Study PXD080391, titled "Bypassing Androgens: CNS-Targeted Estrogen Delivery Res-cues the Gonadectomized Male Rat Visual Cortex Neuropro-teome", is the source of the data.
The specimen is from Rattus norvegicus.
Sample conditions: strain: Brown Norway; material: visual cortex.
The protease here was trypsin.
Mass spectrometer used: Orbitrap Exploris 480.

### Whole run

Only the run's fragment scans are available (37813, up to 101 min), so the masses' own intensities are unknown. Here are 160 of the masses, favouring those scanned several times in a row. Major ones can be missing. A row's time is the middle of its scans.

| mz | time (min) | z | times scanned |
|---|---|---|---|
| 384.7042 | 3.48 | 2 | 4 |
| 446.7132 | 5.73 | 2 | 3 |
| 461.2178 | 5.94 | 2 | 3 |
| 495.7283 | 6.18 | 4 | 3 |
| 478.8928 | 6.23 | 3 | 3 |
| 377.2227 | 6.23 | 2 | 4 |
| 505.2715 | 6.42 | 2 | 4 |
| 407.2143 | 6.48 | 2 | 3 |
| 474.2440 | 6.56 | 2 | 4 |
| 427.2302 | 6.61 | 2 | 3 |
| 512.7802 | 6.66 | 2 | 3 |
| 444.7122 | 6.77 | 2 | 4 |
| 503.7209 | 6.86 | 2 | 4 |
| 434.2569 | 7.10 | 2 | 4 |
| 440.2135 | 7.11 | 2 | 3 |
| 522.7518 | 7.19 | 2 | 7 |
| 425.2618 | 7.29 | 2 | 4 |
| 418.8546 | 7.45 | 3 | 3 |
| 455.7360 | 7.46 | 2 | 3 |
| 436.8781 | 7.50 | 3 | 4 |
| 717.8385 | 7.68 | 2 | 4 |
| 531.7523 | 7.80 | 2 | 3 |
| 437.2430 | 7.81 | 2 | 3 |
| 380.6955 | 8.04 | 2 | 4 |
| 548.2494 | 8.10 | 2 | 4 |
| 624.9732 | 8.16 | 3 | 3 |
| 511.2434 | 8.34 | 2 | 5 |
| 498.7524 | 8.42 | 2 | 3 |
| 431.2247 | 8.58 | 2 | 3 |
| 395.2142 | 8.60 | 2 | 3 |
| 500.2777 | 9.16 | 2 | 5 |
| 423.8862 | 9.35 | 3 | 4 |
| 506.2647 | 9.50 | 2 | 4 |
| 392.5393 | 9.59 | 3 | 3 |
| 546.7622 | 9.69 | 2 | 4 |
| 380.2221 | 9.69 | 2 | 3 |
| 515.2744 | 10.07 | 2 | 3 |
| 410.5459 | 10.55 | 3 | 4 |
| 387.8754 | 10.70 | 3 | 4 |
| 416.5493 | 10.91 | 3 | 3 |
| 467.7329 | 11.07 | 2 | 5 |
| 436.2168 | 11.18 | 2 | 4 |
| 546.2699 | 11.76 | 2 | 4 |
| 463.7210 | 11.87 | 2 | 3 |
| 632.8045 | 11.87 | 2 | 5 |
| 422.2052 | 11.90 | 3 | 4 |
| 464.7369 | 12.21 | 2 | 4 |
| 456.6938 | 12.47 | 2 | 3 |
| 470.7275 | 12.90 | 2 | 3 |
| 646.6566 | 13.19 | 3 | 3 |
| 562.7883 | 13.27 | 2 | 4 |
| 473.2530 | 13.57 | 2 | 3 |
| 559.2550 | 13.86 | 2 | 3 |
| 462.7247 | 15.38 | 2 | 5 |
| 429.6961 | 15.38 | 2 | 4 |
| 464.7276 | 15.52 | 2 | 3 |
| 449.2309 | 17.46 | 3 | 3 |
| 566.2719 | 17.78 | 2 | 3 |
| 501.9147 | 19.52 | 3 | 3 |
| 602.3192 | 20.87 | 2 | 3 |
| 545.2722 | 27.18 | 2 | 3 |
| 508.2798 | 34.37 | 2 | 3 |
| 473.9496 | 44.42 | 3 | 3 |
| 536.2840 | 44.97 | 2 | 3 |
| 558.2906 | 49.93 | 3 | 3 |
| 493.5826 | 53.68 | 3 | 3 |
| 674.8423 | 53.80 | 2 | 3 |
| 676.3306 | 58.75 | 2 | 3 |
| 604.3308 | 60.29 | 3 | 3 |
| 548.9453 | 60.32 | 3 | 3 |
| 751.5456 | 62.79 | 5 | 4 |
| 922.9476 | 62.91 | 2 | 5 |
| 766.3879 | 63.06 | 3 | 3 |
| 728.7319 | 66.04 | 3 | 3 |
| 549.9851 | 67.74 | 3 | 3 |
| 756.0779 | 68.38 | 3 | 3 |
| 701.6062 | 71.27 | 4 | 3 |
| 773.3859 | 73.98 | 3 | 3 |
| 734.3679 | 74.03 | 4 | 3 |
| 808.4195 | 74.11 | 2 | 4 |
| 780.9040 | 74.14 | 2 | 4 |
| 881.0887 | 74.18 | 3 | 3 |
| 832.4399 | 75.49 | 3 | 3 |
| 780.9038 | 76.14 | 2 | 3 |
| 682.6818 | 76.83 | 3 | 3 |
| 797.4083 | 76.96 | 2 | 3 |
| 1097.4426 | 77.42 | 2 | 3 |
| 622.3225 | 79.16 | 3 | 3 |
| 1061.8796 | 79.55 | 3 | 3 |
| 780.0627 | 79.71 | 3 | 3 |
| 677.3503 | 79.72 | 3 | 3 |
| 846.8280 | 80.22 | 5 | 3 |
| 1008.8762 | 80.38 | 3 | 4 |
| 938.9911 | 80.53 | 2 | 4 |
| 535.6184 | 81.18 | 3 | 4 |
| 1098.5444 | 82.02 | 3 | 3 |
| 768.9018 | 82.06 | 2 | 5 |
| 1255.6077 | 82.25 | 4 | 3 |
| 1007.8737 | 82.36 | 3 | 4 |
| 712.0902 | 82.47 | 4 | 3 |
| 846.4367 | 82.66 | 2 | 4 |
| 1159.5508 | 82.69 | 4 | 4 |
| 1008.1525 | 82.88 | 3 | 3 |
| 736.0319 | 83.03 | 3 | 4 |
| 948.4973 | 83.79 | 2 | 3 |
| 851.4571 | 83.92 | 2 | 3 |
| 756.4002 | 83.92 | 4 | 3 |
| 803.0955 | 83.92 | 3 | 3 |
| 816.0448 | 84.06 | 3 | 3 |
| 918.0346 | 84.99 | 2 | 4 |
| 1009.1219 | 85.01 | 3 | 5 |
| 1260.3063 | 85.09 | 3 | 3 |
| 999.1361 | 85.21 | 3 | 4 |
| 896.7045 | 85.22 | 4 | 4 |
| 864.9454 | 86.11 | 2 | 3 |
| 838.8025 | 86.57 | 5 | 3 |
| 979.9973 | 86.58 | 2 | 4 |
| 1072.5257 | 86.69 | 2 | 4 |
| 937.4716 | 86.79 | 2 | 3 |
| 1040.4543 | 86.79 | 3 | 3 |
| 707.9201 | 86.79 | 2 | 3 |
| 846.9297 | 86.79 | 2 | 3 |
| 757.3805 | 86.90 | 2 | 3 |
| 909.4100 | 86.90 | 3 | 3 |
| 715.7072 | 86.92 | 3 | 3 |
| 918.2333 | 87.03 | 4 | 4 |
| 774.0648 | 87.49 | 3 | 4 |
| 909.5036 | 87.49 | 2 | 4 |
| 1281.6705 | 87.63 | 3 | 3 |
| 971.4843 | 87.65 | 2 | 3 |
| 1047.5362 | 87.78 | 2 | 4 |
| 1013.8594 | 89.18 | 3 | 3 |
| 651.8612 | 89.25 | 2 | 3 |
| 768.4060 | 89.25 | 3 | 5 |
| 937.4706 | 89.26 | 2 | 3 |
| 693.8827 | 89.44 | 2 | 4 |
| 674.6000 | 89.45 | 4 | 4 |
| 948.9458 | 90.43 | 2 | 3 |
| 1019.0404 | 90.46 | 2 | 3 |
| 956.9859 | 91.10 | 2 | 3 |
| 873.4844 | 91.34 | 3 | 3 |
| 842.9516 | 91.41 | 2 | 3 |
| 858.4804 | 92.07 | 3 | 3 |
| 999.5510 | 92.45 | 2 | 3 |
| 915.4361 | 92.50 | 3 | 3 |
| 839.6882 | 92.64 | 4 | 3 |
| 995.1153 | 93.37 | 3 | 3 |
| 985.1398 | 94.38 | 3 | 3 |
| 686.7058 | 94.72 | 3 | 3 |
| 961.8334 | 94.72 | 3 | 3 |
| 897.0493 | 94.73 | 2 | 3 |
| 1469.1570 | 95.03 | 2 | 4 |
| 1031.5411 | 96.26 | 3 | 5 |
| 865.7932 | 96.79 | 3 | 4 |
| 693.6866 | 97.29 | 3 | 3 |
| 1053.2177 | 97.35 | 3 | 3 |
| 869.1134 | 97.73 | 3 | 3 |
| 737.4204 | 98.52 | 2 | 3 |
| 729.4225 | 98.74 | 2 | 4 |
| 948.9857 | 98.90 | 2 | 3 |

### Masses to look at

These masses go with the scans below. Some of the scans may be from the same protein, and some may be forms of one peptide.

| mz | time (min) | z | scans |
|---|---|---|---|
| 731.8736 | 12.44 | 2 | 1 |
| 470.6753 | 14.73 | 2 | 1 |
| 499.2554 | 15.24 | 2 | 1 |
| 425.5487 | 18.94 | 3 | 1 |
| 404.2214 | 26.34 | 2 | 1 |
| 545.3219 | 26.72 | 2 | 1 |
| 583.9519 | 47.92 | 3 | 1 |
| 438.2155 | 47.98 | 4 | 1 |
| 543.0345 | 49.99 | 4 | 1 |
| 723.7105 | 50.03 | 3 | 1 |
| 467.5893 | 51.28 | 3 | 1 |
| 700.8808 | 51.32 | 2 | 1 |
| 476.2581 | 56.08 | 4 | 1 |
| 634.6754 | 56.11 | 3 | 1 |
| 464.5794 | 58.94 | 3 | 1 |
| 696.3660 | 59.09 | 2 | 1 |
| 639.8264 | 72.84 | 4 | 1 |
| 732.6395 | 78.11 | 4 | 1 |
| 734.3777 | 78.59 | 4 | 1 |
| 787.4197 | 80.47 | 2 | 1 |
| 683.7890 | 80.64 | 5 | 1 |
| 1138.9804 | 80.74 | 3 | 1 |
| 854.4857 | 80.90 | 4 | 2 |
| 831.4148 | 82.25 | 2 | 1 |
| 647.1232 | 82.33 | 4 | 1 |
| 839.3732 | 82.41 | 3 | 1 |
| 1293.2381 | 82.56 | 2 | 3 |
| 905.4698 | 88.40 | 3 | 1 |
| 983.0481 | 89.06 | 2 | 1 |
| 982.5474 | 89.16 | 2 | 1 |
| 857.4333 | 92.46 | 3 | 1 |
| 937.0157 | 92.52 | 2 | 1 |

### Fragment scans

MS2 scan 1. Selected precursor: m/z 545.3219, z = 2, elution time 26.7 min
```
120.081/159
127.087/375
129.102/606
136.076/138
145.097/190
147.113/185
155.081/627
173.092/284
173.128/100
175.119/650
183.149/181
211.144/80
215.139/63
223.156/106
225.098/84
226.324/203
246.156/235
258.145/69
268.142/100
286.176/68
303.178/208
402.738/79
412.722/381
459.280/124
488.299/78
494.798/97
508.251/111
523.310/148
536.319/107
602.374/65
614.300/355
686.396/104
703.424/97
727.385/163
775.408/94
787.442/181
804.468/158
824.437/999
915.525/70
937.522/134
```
Peptide call: TAITTASIRR - 0.99
Source protein: Hyccin PI4KA lipid kinase complex subunit 2 (Hycc2, A0ABK0LQQ4)
Assigned peaks: 175.119 = y1, 602.374 = y5, 703.424 = y6, 804.468 = y7, 402.738 = y7++, 459.280 = y8++, 494.798 = y9++, 173.092 = b2, 286.176 = b3, 915.525 = b9, 686.396 = y6-NH3, 787.442 = y7-NH3, 155.081 = b2-H2O, 145.097 = a2, 536.319 = precursor-H2O++
Another precursor seems to contribute: GPLPLSSQHR/2 at m/z 546.30, with 614.300 = y5, 727.385 = y6, 824.437 = y7, 937.522 = y8

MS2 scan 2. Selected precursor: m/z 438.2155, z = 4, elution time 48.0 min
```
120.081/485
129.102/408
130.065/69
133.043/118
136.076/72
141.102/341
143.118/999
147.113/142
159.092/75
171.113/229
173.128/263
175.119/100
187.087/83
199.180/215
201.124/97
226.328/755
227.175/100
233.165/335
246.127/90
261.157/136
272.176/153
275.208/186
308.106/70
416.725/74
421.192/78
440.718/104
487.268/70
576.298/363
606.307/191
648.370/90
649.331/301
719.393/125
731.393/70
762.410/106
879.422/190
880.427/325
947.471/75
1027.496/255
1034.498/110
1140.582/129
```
Peptide call: SLEDALSSDTSGHFKR - 0.90
Source protein: Annexin A6 (Anxa6, P48037)
Assigned peaks: 175.119 = y1, 731.393 = y6, 416.725 = y7++, 947.471 = y8, 1034.498 = y9, 201.124 = b2, 173.128 = a2, 120.081 = imm. F

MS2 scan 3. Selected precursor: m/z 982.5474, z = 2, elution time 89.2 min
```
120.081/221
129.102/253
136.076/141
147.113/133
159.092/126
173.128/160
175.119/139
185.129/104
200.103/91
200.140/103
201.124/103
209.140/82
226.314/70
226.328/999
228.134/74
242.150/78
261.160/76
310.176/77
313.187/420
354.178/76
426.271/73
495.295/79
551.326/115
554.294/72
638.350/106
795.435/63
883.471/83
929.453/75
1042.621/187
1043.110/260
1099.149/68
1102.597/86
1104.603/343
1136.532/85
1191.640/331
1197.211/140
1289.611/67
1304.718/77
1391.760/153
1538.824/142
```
Peptide call: IAQLFSISPQQISQIYK - 0.99
Source protein: RCG50655 (Tfcp2, A6KCK2)
Assigned peaks: 147.113 = y1, 310.176 = y2, 638.350 = y5, 1104.603 = y9, 1191.640 = y10, 1304.718 = y11, 1391.760 = y12, 1538.824 = y13, 185.129 = b2, 313.187 = b3, 426.271 = b4, 129.102 = y1-H2O, 354.178 = internal PQQ, 554.294 = internal PQQIS, 120.081 = imm. F, 136.076 = imm. Y

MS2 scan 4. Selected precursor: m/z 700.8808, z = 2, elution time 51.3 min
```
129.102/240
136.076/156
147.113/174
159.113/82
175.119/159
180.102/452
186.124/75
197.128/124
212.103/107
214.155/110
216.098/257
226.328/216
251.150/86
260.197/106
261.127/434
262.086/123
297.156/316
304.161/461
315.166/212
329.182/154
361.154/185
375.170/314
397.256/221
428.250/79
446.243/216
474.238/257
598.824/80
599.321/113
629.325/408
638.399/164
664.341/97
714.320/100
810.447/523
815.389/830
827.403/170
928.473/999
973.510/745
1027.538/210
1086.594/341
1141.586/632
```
Peptide call: VSQLYGDLQHLK - 0.99
Source protein: Succinate dehydrogenase [ubiquinone] flavoprotein subunit, mitochondrial (Sdha, Q920L2)
Assigned peaks: 147.113 = y1, 260.197 = y2, 397.256 = y3, 638.399 = y5, 810.447 = y7, 973.510 = y8, 1086.594 = y9, 315.166 = b3, 428.250 = b4, 129.102 = y1-H2O, 598.824 = y10-H2O++, 599.321 = y10-NH3++, 297.156 = b3-H2O, 159.113 = a2, 329.182 = internal SQL, 136.076 = imm. Y

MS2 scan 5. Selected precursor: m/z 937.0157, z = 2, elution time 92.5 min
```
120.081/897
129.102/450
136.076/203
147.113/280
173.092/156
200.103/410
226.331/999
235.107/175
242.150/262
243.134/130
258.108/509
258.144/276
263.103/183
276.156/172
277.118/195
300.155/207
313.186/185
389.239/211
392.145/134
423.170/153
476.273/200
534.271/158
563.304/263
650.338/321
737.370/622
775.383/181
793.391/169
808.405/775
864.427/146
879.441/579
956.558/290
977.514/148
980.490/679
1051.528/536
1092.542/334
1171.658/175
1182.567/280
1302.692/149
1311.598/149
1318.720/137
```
Peptide call: AQLELFSQPLLVANAMK - 0.90
Source protein: Hyccin PI4KA lipid kinase complex subunit 2 (Hycc2, A0ABK0LQQ4)
Assigned peaks: 147.113 = y1, 534.271 = y5, 956.558 = y9, 1171.658 = y11, 1318.720 = y12, 200.103 = b2, 313.186 = b3, 129.102 = y1-H2O, 120.081 = imm. F
Another precursor seems to contribute: EKLC[Carbamidomethyl]YVALDFEQEMATAASSSSLEK/3 at m/z 936.44, with 258.144 = b2, 276.156 = y2, 389.239 = y3, 476.273 = y4, 563.304 = y5, 650.338 = y6, 737.370 = y7, 793.391 = b6, 808.405 = y8, 864.427 = b7, 879.441 = y9, 977.514 = b8, 980.490 = y10, 1051.528 = y11, 1092.542 = b9, 1182.567 = y12

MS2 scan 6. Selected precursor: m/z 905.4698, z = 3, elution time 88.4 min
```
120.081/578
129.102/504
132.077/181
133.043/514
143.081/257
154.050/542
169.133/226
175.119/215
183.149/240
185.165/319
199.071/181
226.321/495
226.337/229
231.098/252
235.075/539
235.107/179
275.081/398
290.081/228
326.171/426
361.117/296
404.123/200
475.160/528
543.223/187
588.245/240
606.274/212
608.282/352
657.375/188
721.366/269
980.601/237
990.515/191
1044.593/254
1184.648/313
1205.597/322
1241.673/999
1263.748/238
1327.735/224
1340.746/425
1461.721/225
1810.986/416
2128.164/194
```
Peptide call: GGC[Carbamidomethyl]EAIVDTGTSLLVGPVDEVKELQK - 0.90
Source protein: Cathepsin D (Ctsd, P24268)
Assigned peaks: 1184.648 = y10, 1241.673 = y11, 1340.746 = y12, 275.081 = b3, 404.123 = b4, 475.160 = b5, 588.245 = b6, 129.102 = y1-H2O, 361.117 = internal C[Carbamidomethyl]EA, 133.043 = imm. C(cam)

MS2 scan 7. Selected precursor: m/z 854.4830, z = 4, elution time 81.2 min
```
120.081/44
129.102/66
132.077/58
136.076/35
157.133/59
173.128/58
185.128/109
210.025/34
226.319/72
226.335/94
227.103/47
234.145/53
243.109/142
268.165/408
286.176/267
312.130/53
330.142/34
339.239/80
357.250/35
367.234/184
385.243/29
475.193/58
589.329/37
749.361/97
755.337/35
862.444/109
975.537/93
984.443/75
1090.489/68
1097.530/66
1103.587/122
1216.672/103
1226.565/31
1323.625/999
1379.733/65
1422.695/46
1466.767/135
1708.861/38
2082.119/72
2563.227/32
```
Peptide call: GVAGALRPLLQSAVPATSEPPVLDVKRPFLC[Carbamidomethyl]R - 0.60
Source protein: Cytochrome b-c1 complex subunit Rieske, mitochondrial (Uqcrfs1, P20788), if the peptide is right
Assigned peaks: 2082.119 = y18, 129.102 = a2, 120.081 = imm. F
Another precursor seems to contribute: ALTVPELTQQMFDSK/2 at m/z 854.44, with 185.128 = b2, 234.145 = y2, 286.176 = b3, 385.243 = b4, 755.337 = y6, 984.443 = y8, 1097.530 = y9, 1226.565 = y10, 1323.625 = y11, 1422.695 = y12

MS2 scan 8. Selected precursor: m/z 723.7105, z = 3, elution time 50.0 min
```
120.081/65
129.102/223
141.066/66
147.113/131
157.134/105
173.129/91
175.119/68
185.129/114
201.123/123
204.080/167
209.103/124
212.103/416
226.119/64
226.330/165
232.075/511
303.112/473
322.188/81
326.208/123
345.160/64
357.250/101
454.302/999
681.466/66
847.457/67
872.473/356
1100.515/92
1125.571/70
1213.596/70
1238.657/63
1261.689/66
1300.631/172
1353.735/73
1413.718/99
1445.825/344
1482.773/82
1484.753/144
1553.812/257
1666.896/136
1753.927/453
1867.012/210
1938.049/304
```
Peptide call: AC[Carbamidomethyl]ALSIAESC[Carbamidomethyl]RPGDKVPPIK - 0.99
Source protein: Succinate dehydrogenase [ubiquinone] flavoprotein subunit, mitochondrial (Sdha, Q920L2)
Assigned peaks: 147.113 = y1, 357.250 = y3, 454.302 = y4, 681.466 = y6, 1353.735 = y12, 1482.773 = y13, 1553.812 = y14, 1666.896 = y15, 1753.927 = y16, 1867.012 = y17, 1938.049 = y18, 232.075 = b2, 303.112 = b3, 129.102 = y1-H2O, 204.080 = a2, 157.134 = internal AL-CO, 173.129 = internal LS-CO, 185.129 = internal AL, 201.123 = internal LS, 345.160 = internal C[Carbamidomethyl]AL

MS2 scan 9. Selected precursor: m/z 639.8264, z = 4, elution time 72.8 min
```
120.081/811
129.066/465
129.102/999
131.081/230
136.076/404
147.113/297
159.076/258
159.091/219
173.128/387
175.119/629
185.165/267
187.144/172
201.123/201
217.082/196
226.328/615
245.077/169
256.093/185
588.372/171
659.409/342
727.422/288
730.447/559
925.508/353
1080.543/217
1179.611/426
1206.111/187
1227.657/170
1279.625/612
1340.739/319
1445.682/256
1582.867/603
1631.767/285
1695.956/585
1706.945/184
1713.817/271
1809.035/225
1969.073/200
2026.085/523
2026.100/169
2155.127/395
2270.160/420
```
Peptide call: GAGTDEGC[Carbamidomethyl]LIEILASRNPEEIRR - 0.99
Source protein: Annexin A4 (Anxa4, P55260)
Assigned peaks: 175.119 = y1, 1227.657 = y10, 1340.739 = y11, 727.422 = y12++, 1582.867 = y13, 1695.956 = y14, 1809.035 = y15, 1969.073 = y16, 2026.085 = y17, 2155.127 = y18, 2270.160 = y19, 129.066 = b2, 1206.111 = y21-NH3++

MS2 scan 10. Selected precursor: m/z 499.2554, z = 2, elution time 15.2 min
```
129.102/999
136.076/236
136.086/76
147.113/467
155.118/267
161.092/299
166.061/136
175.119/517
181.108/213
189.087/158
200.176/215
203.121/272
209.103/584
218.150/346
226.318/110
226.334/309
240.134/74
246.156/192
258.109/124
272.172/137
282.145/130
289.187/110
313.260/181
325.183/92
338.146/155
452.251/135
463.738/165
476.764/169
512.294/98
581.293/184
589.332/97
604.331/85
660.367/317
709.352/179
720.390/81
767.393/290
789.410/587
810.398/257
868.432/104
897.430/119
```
Peptide call: AHEATLEAR - 0.99
Source protein: ELKS/Rab6-interacting/CAST family member 1 (Erc1, Q811U3)
Assigned peaks: 175.119 = y1, 246.156 = y2, 589.332 = y5, 660.367 = y6, 789.410 = y7, 463.738 = y8++, 209.103 = b2, 338.146 = b3, 181.108 = a2
Another precursor seems to contribute: TSTQEYAAK/2 at m/z 499.74, with 147.113 = y1, 189.087 = b2, 218.150 = y2, 289.187 = y3, 452.251 = y4, 581.293 = y5, 709.352 = y6, 810.398 = y7, 897.430 = y8

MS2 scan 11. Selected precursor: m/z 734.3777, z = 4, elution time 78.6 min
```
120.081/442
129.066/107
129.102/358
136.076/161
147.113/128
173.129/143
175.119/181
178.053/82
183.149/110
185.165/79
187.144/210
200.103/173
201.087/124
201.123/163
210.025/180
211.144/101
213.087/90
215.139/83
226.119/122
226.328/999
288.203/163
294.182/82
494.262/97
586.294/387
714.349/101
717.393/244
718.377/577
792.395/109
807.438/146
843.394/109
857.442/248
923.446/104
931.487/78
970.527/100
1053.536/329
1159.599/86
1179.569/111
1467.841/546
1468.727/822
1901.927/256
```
Peptide call: VKSLQADTTNTDTALTTLEEALADKER - 0.60
Source protein: ELKS/Rab6-interacting/CAST family member 1 (Erc1, Q811U3), if the peptide is right
Assigned peaks: 175.119 = y1, 931.487 = y8, 1159.599 = b11, 211.144 = b2-NH3
Another precursor seems to contribute: LHDINAQMVEDQGFLDSLR/3 at m/z 734.36, with 288.203 = y2, 792.395 = b7, 807.438 = y7, 923.446 = b8, 1179.569 = y10

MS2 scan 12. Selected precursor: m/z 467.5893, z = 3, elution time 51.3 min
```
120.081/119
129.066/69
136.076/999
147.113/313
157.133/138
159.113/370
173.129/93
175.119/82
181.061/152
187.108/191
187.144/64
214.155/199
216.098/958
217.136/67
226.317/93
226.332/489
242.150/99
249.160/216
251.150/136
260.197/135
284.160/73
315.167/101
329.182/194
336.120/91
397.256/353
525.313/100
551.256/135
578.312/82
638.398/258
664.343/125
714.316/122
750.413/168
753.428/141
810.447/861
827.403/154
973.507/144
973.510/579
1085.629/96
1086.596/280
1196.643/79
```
The same neutral mass as scan 4, in a different charge state and at about the same time. Recurring here: that scan's b3, y1, y2, y3, y5, y7, y8 and y9.
Peptide call: VSQLYGDLQHLK - 0.99
Source protein: Succinate dehydrogenase [ubiquinone] flavoprotein subunit, mitochondrial (Sdha, Q920L2)
Assigned peaks: 147.113 = y1, 260.197 = y2, 397.256 = y3, 525.313 = y4, 638.398 = y5, 753.428 = y6, 810.447 = y7, 973.510 = y8, 1086.596 = y9, 187.108 = b2, 315.167 = b3, 1196.643 = y10-H2O, 159.113 = a2, 214.155 = internal QL-CO, 216.098 = internal SQ, 242.150 = internal QL, 251.150 = internal HL, 329.182 = internal SQL, 336.120 = internal YGD, 136.076 = imm. Y

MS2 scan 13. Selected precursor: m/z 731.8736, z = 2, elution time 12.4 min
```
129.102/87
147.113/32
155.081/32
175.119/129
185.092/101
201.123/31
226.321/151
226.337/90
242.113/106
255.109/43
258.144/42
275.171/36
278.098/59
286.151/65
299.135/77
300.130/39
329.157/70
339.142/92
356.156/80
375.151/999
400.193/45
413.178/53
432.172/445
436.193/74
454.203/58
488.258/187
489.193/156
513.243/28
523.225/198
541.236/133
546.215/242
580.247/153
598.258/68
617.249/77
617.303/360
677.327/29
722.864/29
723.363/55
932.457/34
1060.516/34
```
Peptide call: EVYRQQQQQQK - 0.90
Source protein: Heterogeneous nuclear ribonucleoprotein D-like (Hnrnpdl, Q3SWU3)
Assigned peaks: 147.113 = y1, 275.171 = y2, 932.457 = b7, 1060.516 = b8, 129.102 = y1-H2O, 258.144 = y2-NH3, 201.123 = a2, 722.864 = precursor-H2O++, 723.363 = precursor-NH3++

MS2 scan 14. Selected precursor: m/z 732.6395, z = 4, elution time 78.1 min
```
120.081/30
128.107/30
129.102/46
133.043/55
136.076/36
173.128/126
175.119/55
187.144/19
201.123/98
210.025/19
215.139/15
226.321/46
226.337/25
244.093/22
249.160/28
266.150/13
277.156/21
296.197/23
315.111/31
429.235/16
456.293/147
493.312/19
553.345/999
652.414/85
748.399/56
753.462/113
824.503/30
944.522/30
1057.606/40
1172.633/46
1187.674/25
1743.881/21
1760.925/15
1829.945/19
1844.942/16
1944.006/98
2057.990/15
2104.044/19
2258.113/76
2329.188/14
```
Peptide call: VTLDYRPVIDKTLNEADC[Carbamidomethyl]ATVPPAIR - 0.99
Source protein: Succinate dehydrogenase [ubiquinone] flavoprotein subunit, mitochondrial (Sdha, Q920L2)
Assigned peaks: 175.119 = y1, 456.293 = y4, 553.345 = y5, 652.414 = y6, 753.462 = y7, 824.503 = y8, 201.123 = b2, 429.235 = b4, 748.399 = b6, 944.522 = b8, 1057.606 = b9, 1172.633 = b10, 1944.006 = b17, 2104.044 = b18, 296.197 = b3-H2O, 2258.113 = b20-H2O, 173.128 = a2, 187.144 = internal TL-CO, 215.139 = internal TL, 244.093 = internal NE, 266.150 = internal PPA, 133.043 = imm. C(cam), 136.076 = imm. Y

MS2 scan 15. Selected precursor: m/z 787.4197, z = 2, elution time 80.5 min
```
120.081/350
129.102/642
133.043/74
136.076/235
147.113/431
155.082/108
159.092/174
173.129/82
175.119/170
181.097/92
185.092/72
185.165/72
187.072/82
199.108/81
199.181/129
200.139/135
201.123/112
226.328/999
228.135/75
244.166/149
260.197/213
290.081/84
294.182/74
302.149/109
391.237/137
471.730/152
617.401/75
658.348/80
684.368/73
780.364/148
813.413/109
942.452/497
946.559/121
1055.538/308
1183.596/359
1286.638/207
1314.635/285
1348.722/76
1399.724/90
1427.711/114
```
Peptide call: GLRDLEEEIQMLK - 0.99
Source protein: ELKS/Rab6-interacting/CAST family member 1 (Erc1, Q811U3)
Assigned peaks: 147.113 = y1, 260.197 = y2, 391.237 = y3, 684.368 = b6, 813.413 = b7, 942.452 = b8, 471.730 = b8++, 1055.538 = b9, 1183.596 = b10, 1314.635 = b11, 1427.711 = b12, 129.102 = y1-H2O, 1286.638 = a11, 1399.724 = a12

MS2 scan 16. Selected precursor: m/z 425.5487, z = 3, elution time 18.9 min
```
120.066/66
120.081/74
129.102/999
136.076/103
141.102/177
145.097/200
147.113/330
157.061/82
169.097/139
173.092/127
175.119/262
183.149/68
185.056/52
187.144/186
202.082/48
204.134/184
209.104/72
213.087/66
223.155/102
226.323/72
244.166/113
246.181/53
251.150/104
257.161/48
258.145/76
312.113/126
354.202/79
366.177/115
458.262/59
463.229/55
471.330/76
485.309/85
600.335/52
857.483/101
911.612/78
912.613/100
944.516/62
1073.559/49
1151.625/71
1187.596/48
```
Peptide call: SNESPRDSVVGK - 0.99
Source protein: Hyccin PI4KA lipid kinase complex subunit 2 (Hycc2, A0ABK0LQQ4)
Assigned peaks: 147.113 = y1, 204.134 = y2, 857.483 = y8, 944.516 = y9, 1073.559 = y10, 1187.596 = y11, 202.082 = b2, 129.102 = y1-H2O, 185.056 = b2-NH3
Another precursor seems to contribute: HIDPIQK/2 at m/z 425.74, with 251.150 = b2, 366.177 = b3, 463.229 = b4, 485.309 = y4, 600.335 = y5

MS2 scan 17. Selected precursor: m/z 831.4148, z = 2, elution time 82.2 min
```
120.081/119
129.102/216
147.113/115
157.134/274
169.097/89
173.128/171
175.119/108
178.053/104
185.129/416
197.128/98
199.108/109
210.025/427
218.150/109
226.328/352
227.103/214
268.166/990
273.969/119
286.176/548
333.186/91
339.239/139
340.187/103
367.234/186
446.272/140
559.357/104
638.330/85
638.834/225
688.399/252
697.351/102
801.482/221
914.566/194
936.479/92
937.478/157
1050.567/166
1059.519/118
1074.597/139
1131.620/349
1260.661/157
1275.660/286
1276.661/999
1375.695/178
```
Relative to scan 9, the neutral mass is about 894.46 Da lighter. Shared peaks include scan 9's y1. Moved by the same mass: scan 9's y10 to 333.186 (y3 here), y11 to 446.272 (y4 here), y13 to 688.399 (y6 here), y14 to 801.482 (y7 here), y15 to 914.566 (y8 here).
Peptide call: GAGTDEGC[Carbamidomethyl]LIEILASR - 0.99
Source protein: Annexin A4 (Anxa4, P55260)
Assigned peaks: 175.119 = y1, 333.186 = y3, 446.272 = y4, 559.357 = y5, 688.399 = y6, 801.482 = y7, 914.566 = y8, 1074.597 = y9, 1131.620 = y10, 1260.661 = y11, 1375.695 = y12

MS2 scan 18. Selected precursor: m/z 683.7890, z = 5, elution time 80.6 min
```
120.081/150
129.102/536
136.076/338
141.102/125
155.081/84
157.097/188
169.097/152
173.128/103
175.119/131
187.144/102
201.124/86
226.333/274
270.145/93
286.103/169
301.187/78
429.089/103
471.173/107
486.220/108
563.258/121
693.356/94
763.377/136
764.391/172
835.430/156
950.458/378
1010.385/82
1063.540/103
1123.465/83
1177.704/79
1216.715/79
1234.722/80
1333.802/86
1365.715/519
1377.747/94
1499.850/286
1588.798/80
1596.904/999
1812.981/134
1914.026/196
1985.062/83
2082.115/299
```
Peptide call: GVAGALRPLLQSAVPATSEPPVLDVKRPFLC[Carbamidomethyl]R - 0.90
Source protein: Cytochrome b-c1 complex subunit Rieske, mitochondrial (Uqcrfs1, P20788)
Assigned peaks: 175.119 = y1, 1499.850 = y12, 1596.904 = y13, 1812.981 = y15, 1914.026 = y16, 1985.062 = y17, 2082.115 = y18, 157.097 = b2, 1234.722 = b13, 1333.802 = b14, 1216.715 = b13-H2O, 129.102 = a2, 141.102 = internal PA-CO, 169.097 = internal PA, 270.145 = internal PAT, 486.220 = internal PATSE, 120.081 = imm. F
Another precursor seems to contribute: DSTLDAAEEIFR/2 at m/z 683.83, with 693.356 = y5, 764.391 = y6, 835.430 = y7, 950.458 = y8, 1063.540 = y9

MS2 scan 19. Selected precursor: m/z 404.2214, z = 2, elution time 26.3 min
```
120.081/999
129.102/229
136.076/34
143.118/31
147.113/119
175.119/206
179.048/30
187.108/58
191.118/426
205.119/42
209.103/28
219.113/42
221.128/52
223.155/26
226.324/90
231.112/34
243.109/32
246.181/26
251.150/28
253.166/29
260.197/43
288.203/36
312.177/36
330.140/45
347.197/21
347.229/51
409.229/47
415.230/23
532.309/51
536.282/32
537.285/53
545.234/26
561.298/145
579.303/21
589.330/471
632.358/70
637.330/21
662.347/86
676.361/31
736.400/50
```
Peptide call: AFGGQSLK - 0.99
Source protein: Succinate dehydrogenase [ubiquinone] flavoprotein subunit, mitochondrial (Sdha, Q920L2)
Assigned peaks: 147.113 = y1, 260.197 = y2, 347.229 = y3, 532.309 = y5, 589.330 = y6, 736.400 = y7, 219.113 = b2, 129.102 = y1-H2O, 191.118 = a2, 243.109 = internal GGQ, 330.140 = internal GGQS, 120.081 = imm. F

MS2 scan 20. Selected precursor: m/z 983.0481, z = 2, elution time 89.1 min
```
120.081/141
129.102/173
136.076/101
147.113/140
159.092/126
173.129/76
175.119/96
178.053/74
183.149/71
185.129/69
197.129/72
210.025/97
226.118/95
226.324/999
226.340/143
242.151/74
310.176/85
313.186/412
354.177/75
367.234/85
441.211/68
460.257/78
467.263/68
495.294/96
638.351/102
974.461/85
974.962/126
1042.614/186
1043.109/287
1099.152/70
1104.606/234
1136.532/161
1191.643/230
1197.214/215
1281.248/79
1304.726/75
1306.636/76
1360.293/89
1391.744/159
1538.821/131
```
Peptide call: IAQLFSISPQQISQIYK at M+1 - 0.99
Source protein: RCG50655 (Tfcp2, A6KCK2)
Assigned peaks: 147.113 = y1, 310.176 = y2, 638.351 = y5, 1104.606 = y9, 1191.643 = y10, 1304.726 = y11, 1391.744 = y12, 1538.821 = y13, 185.129 = b2, 313.186 = b3, 129.102 = y1-H2O, 354.177 = internal PQQ, 441.211 = internal SPQQ, 460.257 = internal AQLF, 467.263 = internal PQQI, 120.081 = imm. F, 136.076 = imm. Y

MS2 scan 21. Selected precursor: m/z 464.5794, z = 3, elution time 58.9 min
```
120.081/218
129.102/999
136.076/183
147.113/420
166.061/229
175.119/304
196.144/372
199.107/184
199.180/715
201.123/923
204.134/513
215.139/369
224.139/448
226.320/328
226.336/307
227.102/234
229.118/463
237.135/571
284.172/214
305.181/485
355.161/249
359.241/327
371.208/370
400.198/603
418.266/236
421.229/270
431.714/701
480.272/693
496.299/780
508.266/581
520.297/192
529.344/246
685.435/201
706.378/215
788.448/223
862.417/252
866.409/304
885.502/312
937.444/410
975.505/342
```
Peptide call: LLDIAC[Carbamidomethyl]WVHHK - 0.98
Source protein: Cathepsin D (Ctsd, P24268)
Assigned peaks: 147.113 = y1, 284.172 = y2, 421.229 = y3, 520.297 = y4, 706.378 = y5, 866.409 = y6, 937.444 = y7, 129.102 = y1-H2O, 199.180 = a2

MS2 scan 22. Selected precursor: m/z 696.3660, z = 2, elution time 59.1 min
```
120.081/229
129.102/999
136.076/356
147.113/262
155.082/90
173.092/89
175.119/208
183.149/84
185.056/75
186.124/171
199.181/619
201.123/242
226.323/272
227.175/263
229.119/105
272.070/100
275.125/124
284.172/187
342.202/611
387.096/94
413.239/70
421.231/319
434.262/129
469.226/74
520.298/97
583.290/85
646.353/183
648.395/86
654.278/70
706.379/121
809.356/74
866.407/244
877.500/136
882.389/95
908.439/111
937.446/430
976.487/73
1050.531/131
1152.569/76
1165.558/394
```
The same neutral mass as scan 21, in a different charge state and at about the same time. The peaks in common include that scan's y1, y2, y3, y4, y5, y6 and y7.
Peptide call: LLDIAC[Carbamidomethyl]WVHHK - 0.99
Source protein: Cathepsin D (Ctsd, P24268)
Assigned peaks: 147.113 = y1, 284.172 = y2, 421.231 = y3, 520.298 = y4, 706.379 = y5, 866.407 = y6, 937.446 = y7, 469.226 = y7++, 1050.531 = y8, 1165.558 = y9, 227.175 = b2, 342.202 = b3, 129.102 = y1-H2O, 199.181 = a2, 201.123 = internal LD-CO, 229.119 = internal LD, 275.125 = internal HH, 413.239 = internal LDIA

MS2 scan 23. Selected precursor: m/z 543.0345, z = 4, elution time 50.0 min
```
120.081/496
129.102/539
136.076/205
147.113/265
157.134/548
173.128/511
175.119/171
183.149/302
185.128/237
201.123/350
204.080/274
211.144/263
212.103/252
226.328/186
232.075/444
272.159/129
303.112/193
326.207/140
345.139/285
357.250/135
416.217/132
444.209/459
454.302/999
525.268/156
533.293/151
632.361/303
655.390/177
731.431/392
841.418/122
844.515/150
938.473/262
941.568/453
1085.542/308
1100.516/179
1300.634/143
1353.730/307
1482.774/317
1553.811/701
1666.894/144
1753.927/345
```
The same neutral mass as scan 8, at another charge and at about the same time. Shared peaks include scan 8's y1, y3, y4, y12, y13, y14, y15 and y16.
Peptide call: AC[Carbamidomethyl]ALSIAESC[Carbamidomethyl]RPGDKVPPIK - 0.99
Source protein: Succinate dehydrogenase [ubiquinone] flavoprotein subunit, mitochondrial (Sdha, Q920L2)
Assigned peaks: 147.113 = y1, 357.250 = y3, 454.302 = y4, 1353.730 = y12, 1482.774 = y13, 1553.811 = y14, 1666.894 = y15, 1753.927 = y16, 232.075 = b2, 303.112 = b3, 129.102 = y1-H2O, 204.080 = a2, 272.159 = internal ALS

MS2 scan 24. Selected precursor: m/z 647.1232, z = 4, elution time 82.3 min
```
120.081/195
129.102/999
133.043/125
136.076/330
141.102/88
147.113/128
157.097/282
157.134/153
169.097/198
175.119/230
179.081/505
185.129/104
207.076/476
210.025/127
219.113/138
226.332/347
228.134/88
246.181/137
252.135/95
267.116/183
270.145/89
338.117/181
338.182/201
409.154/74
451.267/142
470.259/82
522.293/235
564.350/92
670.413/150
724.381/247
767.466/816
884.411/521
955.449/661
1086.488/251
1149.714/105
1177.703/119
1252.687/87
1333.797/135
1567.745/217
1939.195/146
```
Against scan 18, this peptide measures about 829.44 Da lighter. Recurring here: that scan's b2 and b14. Moved by the same mass: that scan's y12 to 670.413 (y6 here), y13 to 767.466 (y7 here), y18 to 1252.687 (y12 here).
Peptide call: GVAGALRPLLQSAVPATSEPPVLDVK - 0.90
Source protein: Cytochrome b-c1 complex subunit Rieske, mitochondrial (Uqcrfs1, P20788)
Assigned peaks: 147.113 = y1, 246.181 = y2, 670.413 = y6, 767.466 = y7, 1252.687 = y12, 157.097 = b2, 228.134 = b3, 1333.797 = b14, 338.182 = b5-H2O, 451.267 = b6-H2O, 129.102 = a2, 252.135 = internal PAT-H2O, 270.145 = internal PAT, 522.293 = internal PPVLD

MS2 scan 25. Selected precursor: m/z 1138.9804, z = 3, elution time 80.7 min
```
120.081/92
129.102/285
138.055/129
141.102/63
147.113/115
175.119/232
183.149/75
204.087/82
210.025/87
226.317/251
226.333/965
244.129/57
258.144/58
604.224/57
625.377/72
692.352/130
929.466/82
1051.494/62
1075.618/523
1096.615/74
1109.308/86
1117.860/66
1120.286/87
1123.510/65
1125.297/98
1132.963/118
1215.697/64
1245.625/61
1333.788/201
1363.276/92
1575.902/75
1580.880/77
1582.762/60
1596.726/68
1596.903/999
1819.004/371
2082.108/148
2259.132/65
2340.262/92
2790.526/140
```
Same neutral mass as scan 18, in a different charge state and at about the same time. The peaks in common include scan 18's b14, y1, y13 and y18.
Peptide call: GVAGALRPLLQSAVPATSEPPVLDVKRPFLC[Carbamidomethyl]R - 0.60
Source protein: Cytochrome b-c1 complex subunit Rieske, mitochondrial (Uqcrfs1, P20788), if the peptide is right
Assigned peaks: 175.119 = y1, 692.352 = y5, 1075.618 = y8, 1596.903 = y13, 2082.108 = y18, 2790.526 = y25, 625.377 = b7, 1333.788 = b14, 1819.004 = b19, 129.102 = a2, 1132.963 = precursor-H2O+++, 258.144 = internal SAV, 120.081 = imm. F

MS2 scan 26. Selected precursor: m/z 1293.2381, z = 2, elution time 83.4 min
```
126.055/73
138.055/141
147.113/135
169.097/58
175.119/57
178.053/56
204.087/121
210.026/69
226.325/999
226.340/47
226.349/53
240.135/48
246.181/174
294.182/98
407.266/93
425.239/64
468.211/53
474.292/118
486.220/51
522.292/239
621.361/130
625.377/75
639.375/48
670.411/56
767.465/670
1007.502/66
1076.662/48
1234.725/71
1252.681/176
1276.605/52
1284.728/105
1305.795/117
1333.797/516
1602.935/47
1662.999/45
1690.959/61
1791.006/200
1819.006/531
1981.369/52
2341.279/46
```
Same neutral mass as scan 24, in a different charge state. Recurring here: scan 24's b14, y1, y2, y6, y7 and y12.
Peptide call: GVAGALRPLLQSAVPATSEPPVLDVK - 0.90
Source protein: Cytochrome b-c1 complex subunit Rieske, mitochondrial (Uqcrfs1, P20788)
Assigned peaks: 147.113 = y1, 246.181 = y2, 474.292 = y4, 670.411 = y6, 767.465 = y7, 1252.681 = y12, 625.377 = b7, 1076.662 = b11, 1234.725 = b13, 1333.797 = b14, 1602.935 = b17, 1819.006 = b19, 1305.795 = a14, 1791.006 = a19, 1284.728 = precursor-NH3++, 169.097 = internal PA, 294.182 = internal PPV, 407.266 = internal PPVL, 425.239 = internal PVLD, 486.220 = internal PATSE, 522.292 = internal PPVLD, 621.361 = internal PPVLDV

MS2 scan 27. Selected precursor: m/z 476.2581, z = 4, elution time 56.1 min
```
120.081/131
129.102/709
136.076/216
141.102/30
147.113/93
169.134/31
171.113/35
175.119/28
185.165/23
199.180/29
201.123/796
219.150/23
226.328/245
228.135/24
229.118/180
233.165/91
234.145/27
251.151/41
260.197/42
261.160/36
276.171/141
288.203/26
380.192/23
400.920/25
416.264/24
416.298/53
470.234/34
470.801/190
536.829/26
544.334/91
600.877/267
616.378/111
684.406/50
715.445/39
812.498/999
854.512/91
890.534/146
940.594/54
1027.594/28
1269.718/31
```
Peptide call: LGGQNYELHPEKYILK - 0.90
Source protein: Cathepsin D (Ctsd, P24268)
Assigned peaks: 147.113 = y1, 260.197 = y2, 890.534 = y7, 1027.594 = y8, 1269.718 = y10, 171.113 = b2, 228.135 = b3, 470.234 = b5, 129.102 = y1-H2O, 136.076 = imm. Y
Another precursor seems to contribute: DLLFKPVAELRK/3 at m/z 476.96, with 229.118 = b2, 416.298 = y3, 616.378 = y5, 715.445 = y6, 812.498 = y7, 940.594 = y8

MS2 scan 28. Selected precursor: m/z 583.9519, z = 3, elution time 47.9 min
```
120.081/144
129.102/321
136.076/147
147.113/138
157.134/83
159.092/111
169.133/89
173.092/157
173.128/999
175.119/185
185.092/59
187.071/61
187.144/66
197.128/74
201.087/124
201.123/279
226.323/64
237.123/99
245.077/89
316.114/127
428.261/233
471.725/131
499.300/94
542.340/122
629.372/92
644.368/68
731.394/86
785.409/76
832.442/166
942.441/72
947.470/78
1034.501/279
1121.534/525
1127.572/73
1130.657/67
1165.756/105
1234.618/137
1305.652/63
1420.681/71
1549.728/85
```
Same neutral mass as scan 2, at another charge and at about the same time. Recurring here: scan 2's b2, y1, y6, y8 and y9.
Peptide call: SLEDALSSDTSGHFKR - 0.99
Source protein: Annexin A6 (Anxa6, P48037)
Assigned peaks: 175.119 = y1, 644.368 = y5, 731.394 = y6, 832.442 = y7, 947.470 = y8, 1034.501 = y9, 1121.534 = y10, 1234.618 = y11, 1305.652 = y12, 1420.681 = y13, 1549.728 = y14, 201.123 = b2, 173.128 = a2, 187.071 = internal DA, 245.077 = internal ED, 316.114 = internal EDA, 120.081 = imm. F

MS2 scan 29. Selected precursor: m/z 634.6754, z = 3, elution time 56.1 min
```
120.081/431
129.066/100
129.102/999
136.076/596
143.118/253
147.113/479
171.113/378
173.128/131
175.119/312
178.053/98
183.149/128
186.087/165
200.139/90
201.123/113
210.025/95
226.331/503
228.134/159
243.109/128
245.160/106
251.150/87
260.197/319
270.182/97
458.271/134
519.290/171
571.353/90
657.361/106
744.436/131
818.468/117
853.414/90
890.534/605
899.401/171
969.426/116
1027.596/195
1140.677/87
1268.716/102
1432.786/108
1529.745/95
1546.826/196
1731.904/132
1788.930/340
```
The same neutral mass as scan 27, at another charge and at about the same time. Recurring here: scan 27's b2, b3, y1, y2, y7 and y8.
Peptide call: LGGQNYELHPEKYILK - 0.99
Source protein: Cathepsin D (Ctsd, P24268)
Assigned peaks: 147.113 = y1, 260.197 = y2, 890.534 = y7, 1027.596 = y8, 1140.677 = y9, 1432.786 = y11, 1546.826 = y12, 1731.904 = y14, 1788.930 = y15, 171.113 = b2, 228.134 = b3, 1529.745 = b13, 129.102 = y1-H2O, 143.118 = a2, 200.139 = a3, 186.087 = internal GQ, 243.109 = internal QN, 251.150 = internal LH, 136.076 = imm. Y

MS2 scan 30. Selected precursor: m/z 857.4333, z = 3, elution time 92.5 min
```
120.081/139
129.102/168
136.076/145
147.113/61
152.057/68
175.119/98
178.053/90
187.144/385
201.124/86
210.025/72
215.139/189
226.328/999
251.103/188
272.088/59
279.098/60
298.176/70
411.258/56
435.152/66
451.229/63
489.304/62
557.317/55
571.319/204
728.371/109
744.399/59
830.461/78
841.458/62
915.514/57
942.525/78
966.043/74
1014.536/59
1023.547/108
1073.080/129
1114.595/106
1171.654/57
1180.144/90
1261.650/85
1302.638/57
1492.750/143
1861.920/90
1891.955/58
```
Peptide call: DLPGPQAPPASGLQGLDDIGYIGYR - 0.60
Source protein: Rho GTPase activating protein 23 (Arhgap23, F1M2D4), if the peptide is right
Assigned peaks: 175.119 = y1, 728.371 = y6, 841.458 = y7, 1891.955 = y18, 201.124 = a2, 298.176 = a3, 136.076 = imm. Y

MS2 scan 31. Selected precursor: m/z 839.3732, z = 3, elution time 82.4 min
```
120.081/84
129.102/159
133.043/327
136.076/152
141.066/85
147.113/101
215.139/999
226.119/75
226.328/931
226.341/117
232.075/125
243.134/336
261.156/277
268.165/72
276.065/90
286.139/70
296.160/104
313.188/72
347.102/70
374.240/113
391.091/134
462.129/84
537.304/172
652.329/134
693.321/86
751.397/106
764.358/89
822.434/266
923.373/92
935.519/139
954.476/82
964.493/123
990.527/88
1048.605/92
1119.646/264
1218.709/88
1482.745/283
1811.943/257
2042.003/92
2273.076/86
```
Peptide call: GSVHDFADFDANQDAEALYTAMK - 0.60
Source protein: Annexin A6 (Anxa6, P48037), if the peptide is right
Assigned peaks: 147.113 = y1, 129.102 = y1-H2O, 226.119 = b3-H2O, 120.081 = imm. F, 136.076 = imm. Y
Another precursor seems to contribute: ELAC[Carbamidomethyl]DDPETEHVALIAVDYLNK/3 at m/z 839.07, with 243.134 = b2, 261.156 = y2, 374.240 = y3, 537.304 = y4, 652.329 = y5, 751.397 = y6, 822.434 = y7, 935.519 = y8, 1048.605 = y9, 1119.646 = y10, 1218.709 = y11, 1811.943 = y16, 2042.003 = y18, 2273.076 = y20

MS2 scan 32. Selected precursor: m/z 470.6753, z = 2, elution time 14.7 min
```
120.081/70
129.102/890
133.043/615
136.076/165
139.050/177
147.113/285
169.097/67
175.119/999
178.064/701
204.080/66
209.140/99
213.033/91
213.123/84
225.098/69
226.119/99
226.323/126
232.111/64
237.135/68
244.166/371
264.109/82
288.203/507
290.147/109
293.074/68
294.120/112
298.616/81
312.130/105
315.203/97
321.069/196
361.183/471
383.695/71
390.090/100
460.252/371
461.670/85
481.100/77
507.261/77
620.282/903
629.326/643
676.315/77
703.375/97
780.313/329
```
Peptide call: C[Carbamidomethyl]C[Carbamidomethyl]C[Carbamidomethyl]VADR - 0.99
Source protein: Succinate dehydrogenase [ubiquinone] flavoprotein subunit, mitochondrial (Sdha, Q920L2)
Assigned peaks: 175.119 = y1, 290.147 = y2, 361.183 = y3, 460.252 = y4, 620.282 = y5, 780.313 = y6, 321.069 = b2, 481.100 = b3, 133.043 = a1, 293.074 = a2, 461.670 = precursor-H2O++

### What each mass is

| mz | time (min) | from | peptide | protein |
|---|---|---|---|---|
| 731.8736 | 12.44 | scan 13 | EVYRQQQQQQK | Hnrnpdl |
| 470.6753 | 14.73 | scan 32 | C[Carbamidomethyl]C[Carbamidomethyl]C[Carbamidomethyl]VADR | Sdha |
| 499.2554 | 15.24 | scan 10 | AHEATLEAR | Erc1 |
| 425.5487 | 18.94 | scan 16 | SNESPRDSVVGK | Hycc2 |
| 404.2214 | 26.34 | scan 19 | AFGGQSLK | Sdha |
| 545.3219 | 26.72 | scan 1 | TAITTASIRR | Hycc2 |
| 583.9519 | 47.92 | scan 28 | SLEDALSSDTSGHFKR | Anxa6 |
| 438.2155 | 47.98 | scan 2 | SLEDALSSDTSGHFKR | Anxa6 |
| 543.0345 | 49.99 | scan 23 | AC[Carbamidomethyl]ALSIAESC[Carbamidomethyl]RPGDKVPPIK | Sdha |
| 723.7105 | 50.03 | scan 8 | AC[Carbamidomethyl]ALSIAESC[Carbamidomethyl]RPGDKVPPIK | Sdha |
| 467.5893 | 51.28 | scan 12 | VSQLYGDLQHLK | Sdha |
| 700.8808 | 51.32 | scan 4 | VSQLYGDLQHLK | Sdha |
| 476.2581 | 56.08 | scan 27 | LGGQNYELHPEKYILK | Ctsd |
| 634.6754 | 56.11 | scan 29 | LGGQNYELHPEKYILK | Ctsd |
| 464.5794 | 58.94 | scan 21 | LLDIAC[Carbamidomethyl]WVHHK | Ctsd |
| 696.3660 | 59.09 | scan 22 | LLDIAC[Carbamidomethyl]WVHHK | Ctsd |
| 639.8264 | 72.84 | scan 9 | GAGTDEGC[Carbamidomethyl]LIEILASRNPEEIRR | Anxa4 |
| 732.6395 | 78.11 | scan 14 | VTLDYRPVIDKTLNEADC[Carbamidomethyl]ATVPPAIR | Sdha |
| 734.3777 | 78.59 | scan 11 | VKSLQADTTNTDTALTTLEEALADKER (uncertain) | Erc1, if the peptide is right |
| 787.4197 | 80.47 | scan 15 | GLRDLEEEIQMLK | Erc1 |
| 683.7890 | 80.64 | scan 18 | GVAGALRPLLQSAVPATSEPPVLDVKRPFLC[Carbamidomethyl]R | Uqcrfs1 |
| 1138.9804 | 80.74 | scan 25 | GVAGALRPLLQSAVPATSEPPVLDVKRPFLC[Carbamidomethyl]R (uncertain) | Uqcrfs1, if the peptide is right |
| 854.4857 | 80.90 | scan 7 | GVAGALRPLLQSAVPATSEPPVLDVKRPFLC[Carbamidomethyl]R (uncertain) | Uqcrfs1, if the peptide is right |
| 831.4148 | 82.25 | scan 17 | GAGTDEGC[Carbamidomethyl]LIEILASR | Anxa4 |
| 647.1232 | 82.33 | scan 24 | GVAGALRPLLQSAVPATSEPPVLDVK | Uqcrfs1 |
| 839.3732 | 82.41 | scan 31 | GSVHDFADFDANQDAEALYTAMK (uncertain) | Anxa6, if the peptide is right |
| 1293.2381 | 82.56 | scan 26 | GVAGALRPLLQSAVPATSEPPVLDVK | Uqcrfs1 |
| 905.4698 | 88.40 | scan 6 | GGC[Carbamidomethyl]EAIVDTGTSLLVGPVDEVKELQK | Ctsd |
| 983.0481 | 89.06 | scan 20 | IAQLFSISPQQISQIYK at M+1 | Tfcp2 |
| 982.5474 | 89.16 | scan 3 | IAQLFSISPQQISQIYK | Tfcp2 |
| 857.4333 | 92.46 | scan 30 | DLPGPQAPPASGLQGLDDIGYIGYR (uncertain) | Arhgap23, if the peptide is right |
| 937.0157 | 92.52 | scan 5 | AQLELFSQPLLVANAMK | Hycc2 |

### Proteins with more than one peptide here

- Scans 1, 5 and 16: 3 peptides of Hyccin PI4KA lipid kinase complex subunit 2 (Hycc2, A0ABK0LQQ4). These scans cover residues 267-283, 315-324 and 482-493 of its 616 residues.
- Scans 4, 8, 12, 14, 19, 23 and 32: 5 peptides of Succinate dehydrogenase [ubiquinone] flavoprotein subunit, mitochondrial (Sdha, Q920L2). These scans cover residues 164-171, 181-187, 458-477, 531-542 and 629-654 of its 656 residues.
- Scans 6, 21, 22, 27 and 29: 3 peptides of Cathepsin D (Ctsd, P24268). These scans cover residues 112-122, 283-308 and 337-352 of its 407 residues.
- Scans 9 and 17: 2 peptides of Annexin A4 (Anxa4, P55260). These scans cover residues 101-123 of its 319 residues.
- Scans 10 and 15: 2 peptides of ELKS/Rab6-interacting/CAST family member 1 (Erc1, Q811U3). These scans cover residues 397-409 and 692-700 of its 948 residues. Scan 11 may belong here too.
- Scans 18, 24 and 26: 2 peptides of Cytochrome b-c1 complex subunit Rieske, mitochondrial (Uqcrfs1, P20788). These scans cover residues 21-52 of its 274 residues. Scans 7 and 25 may belong here too.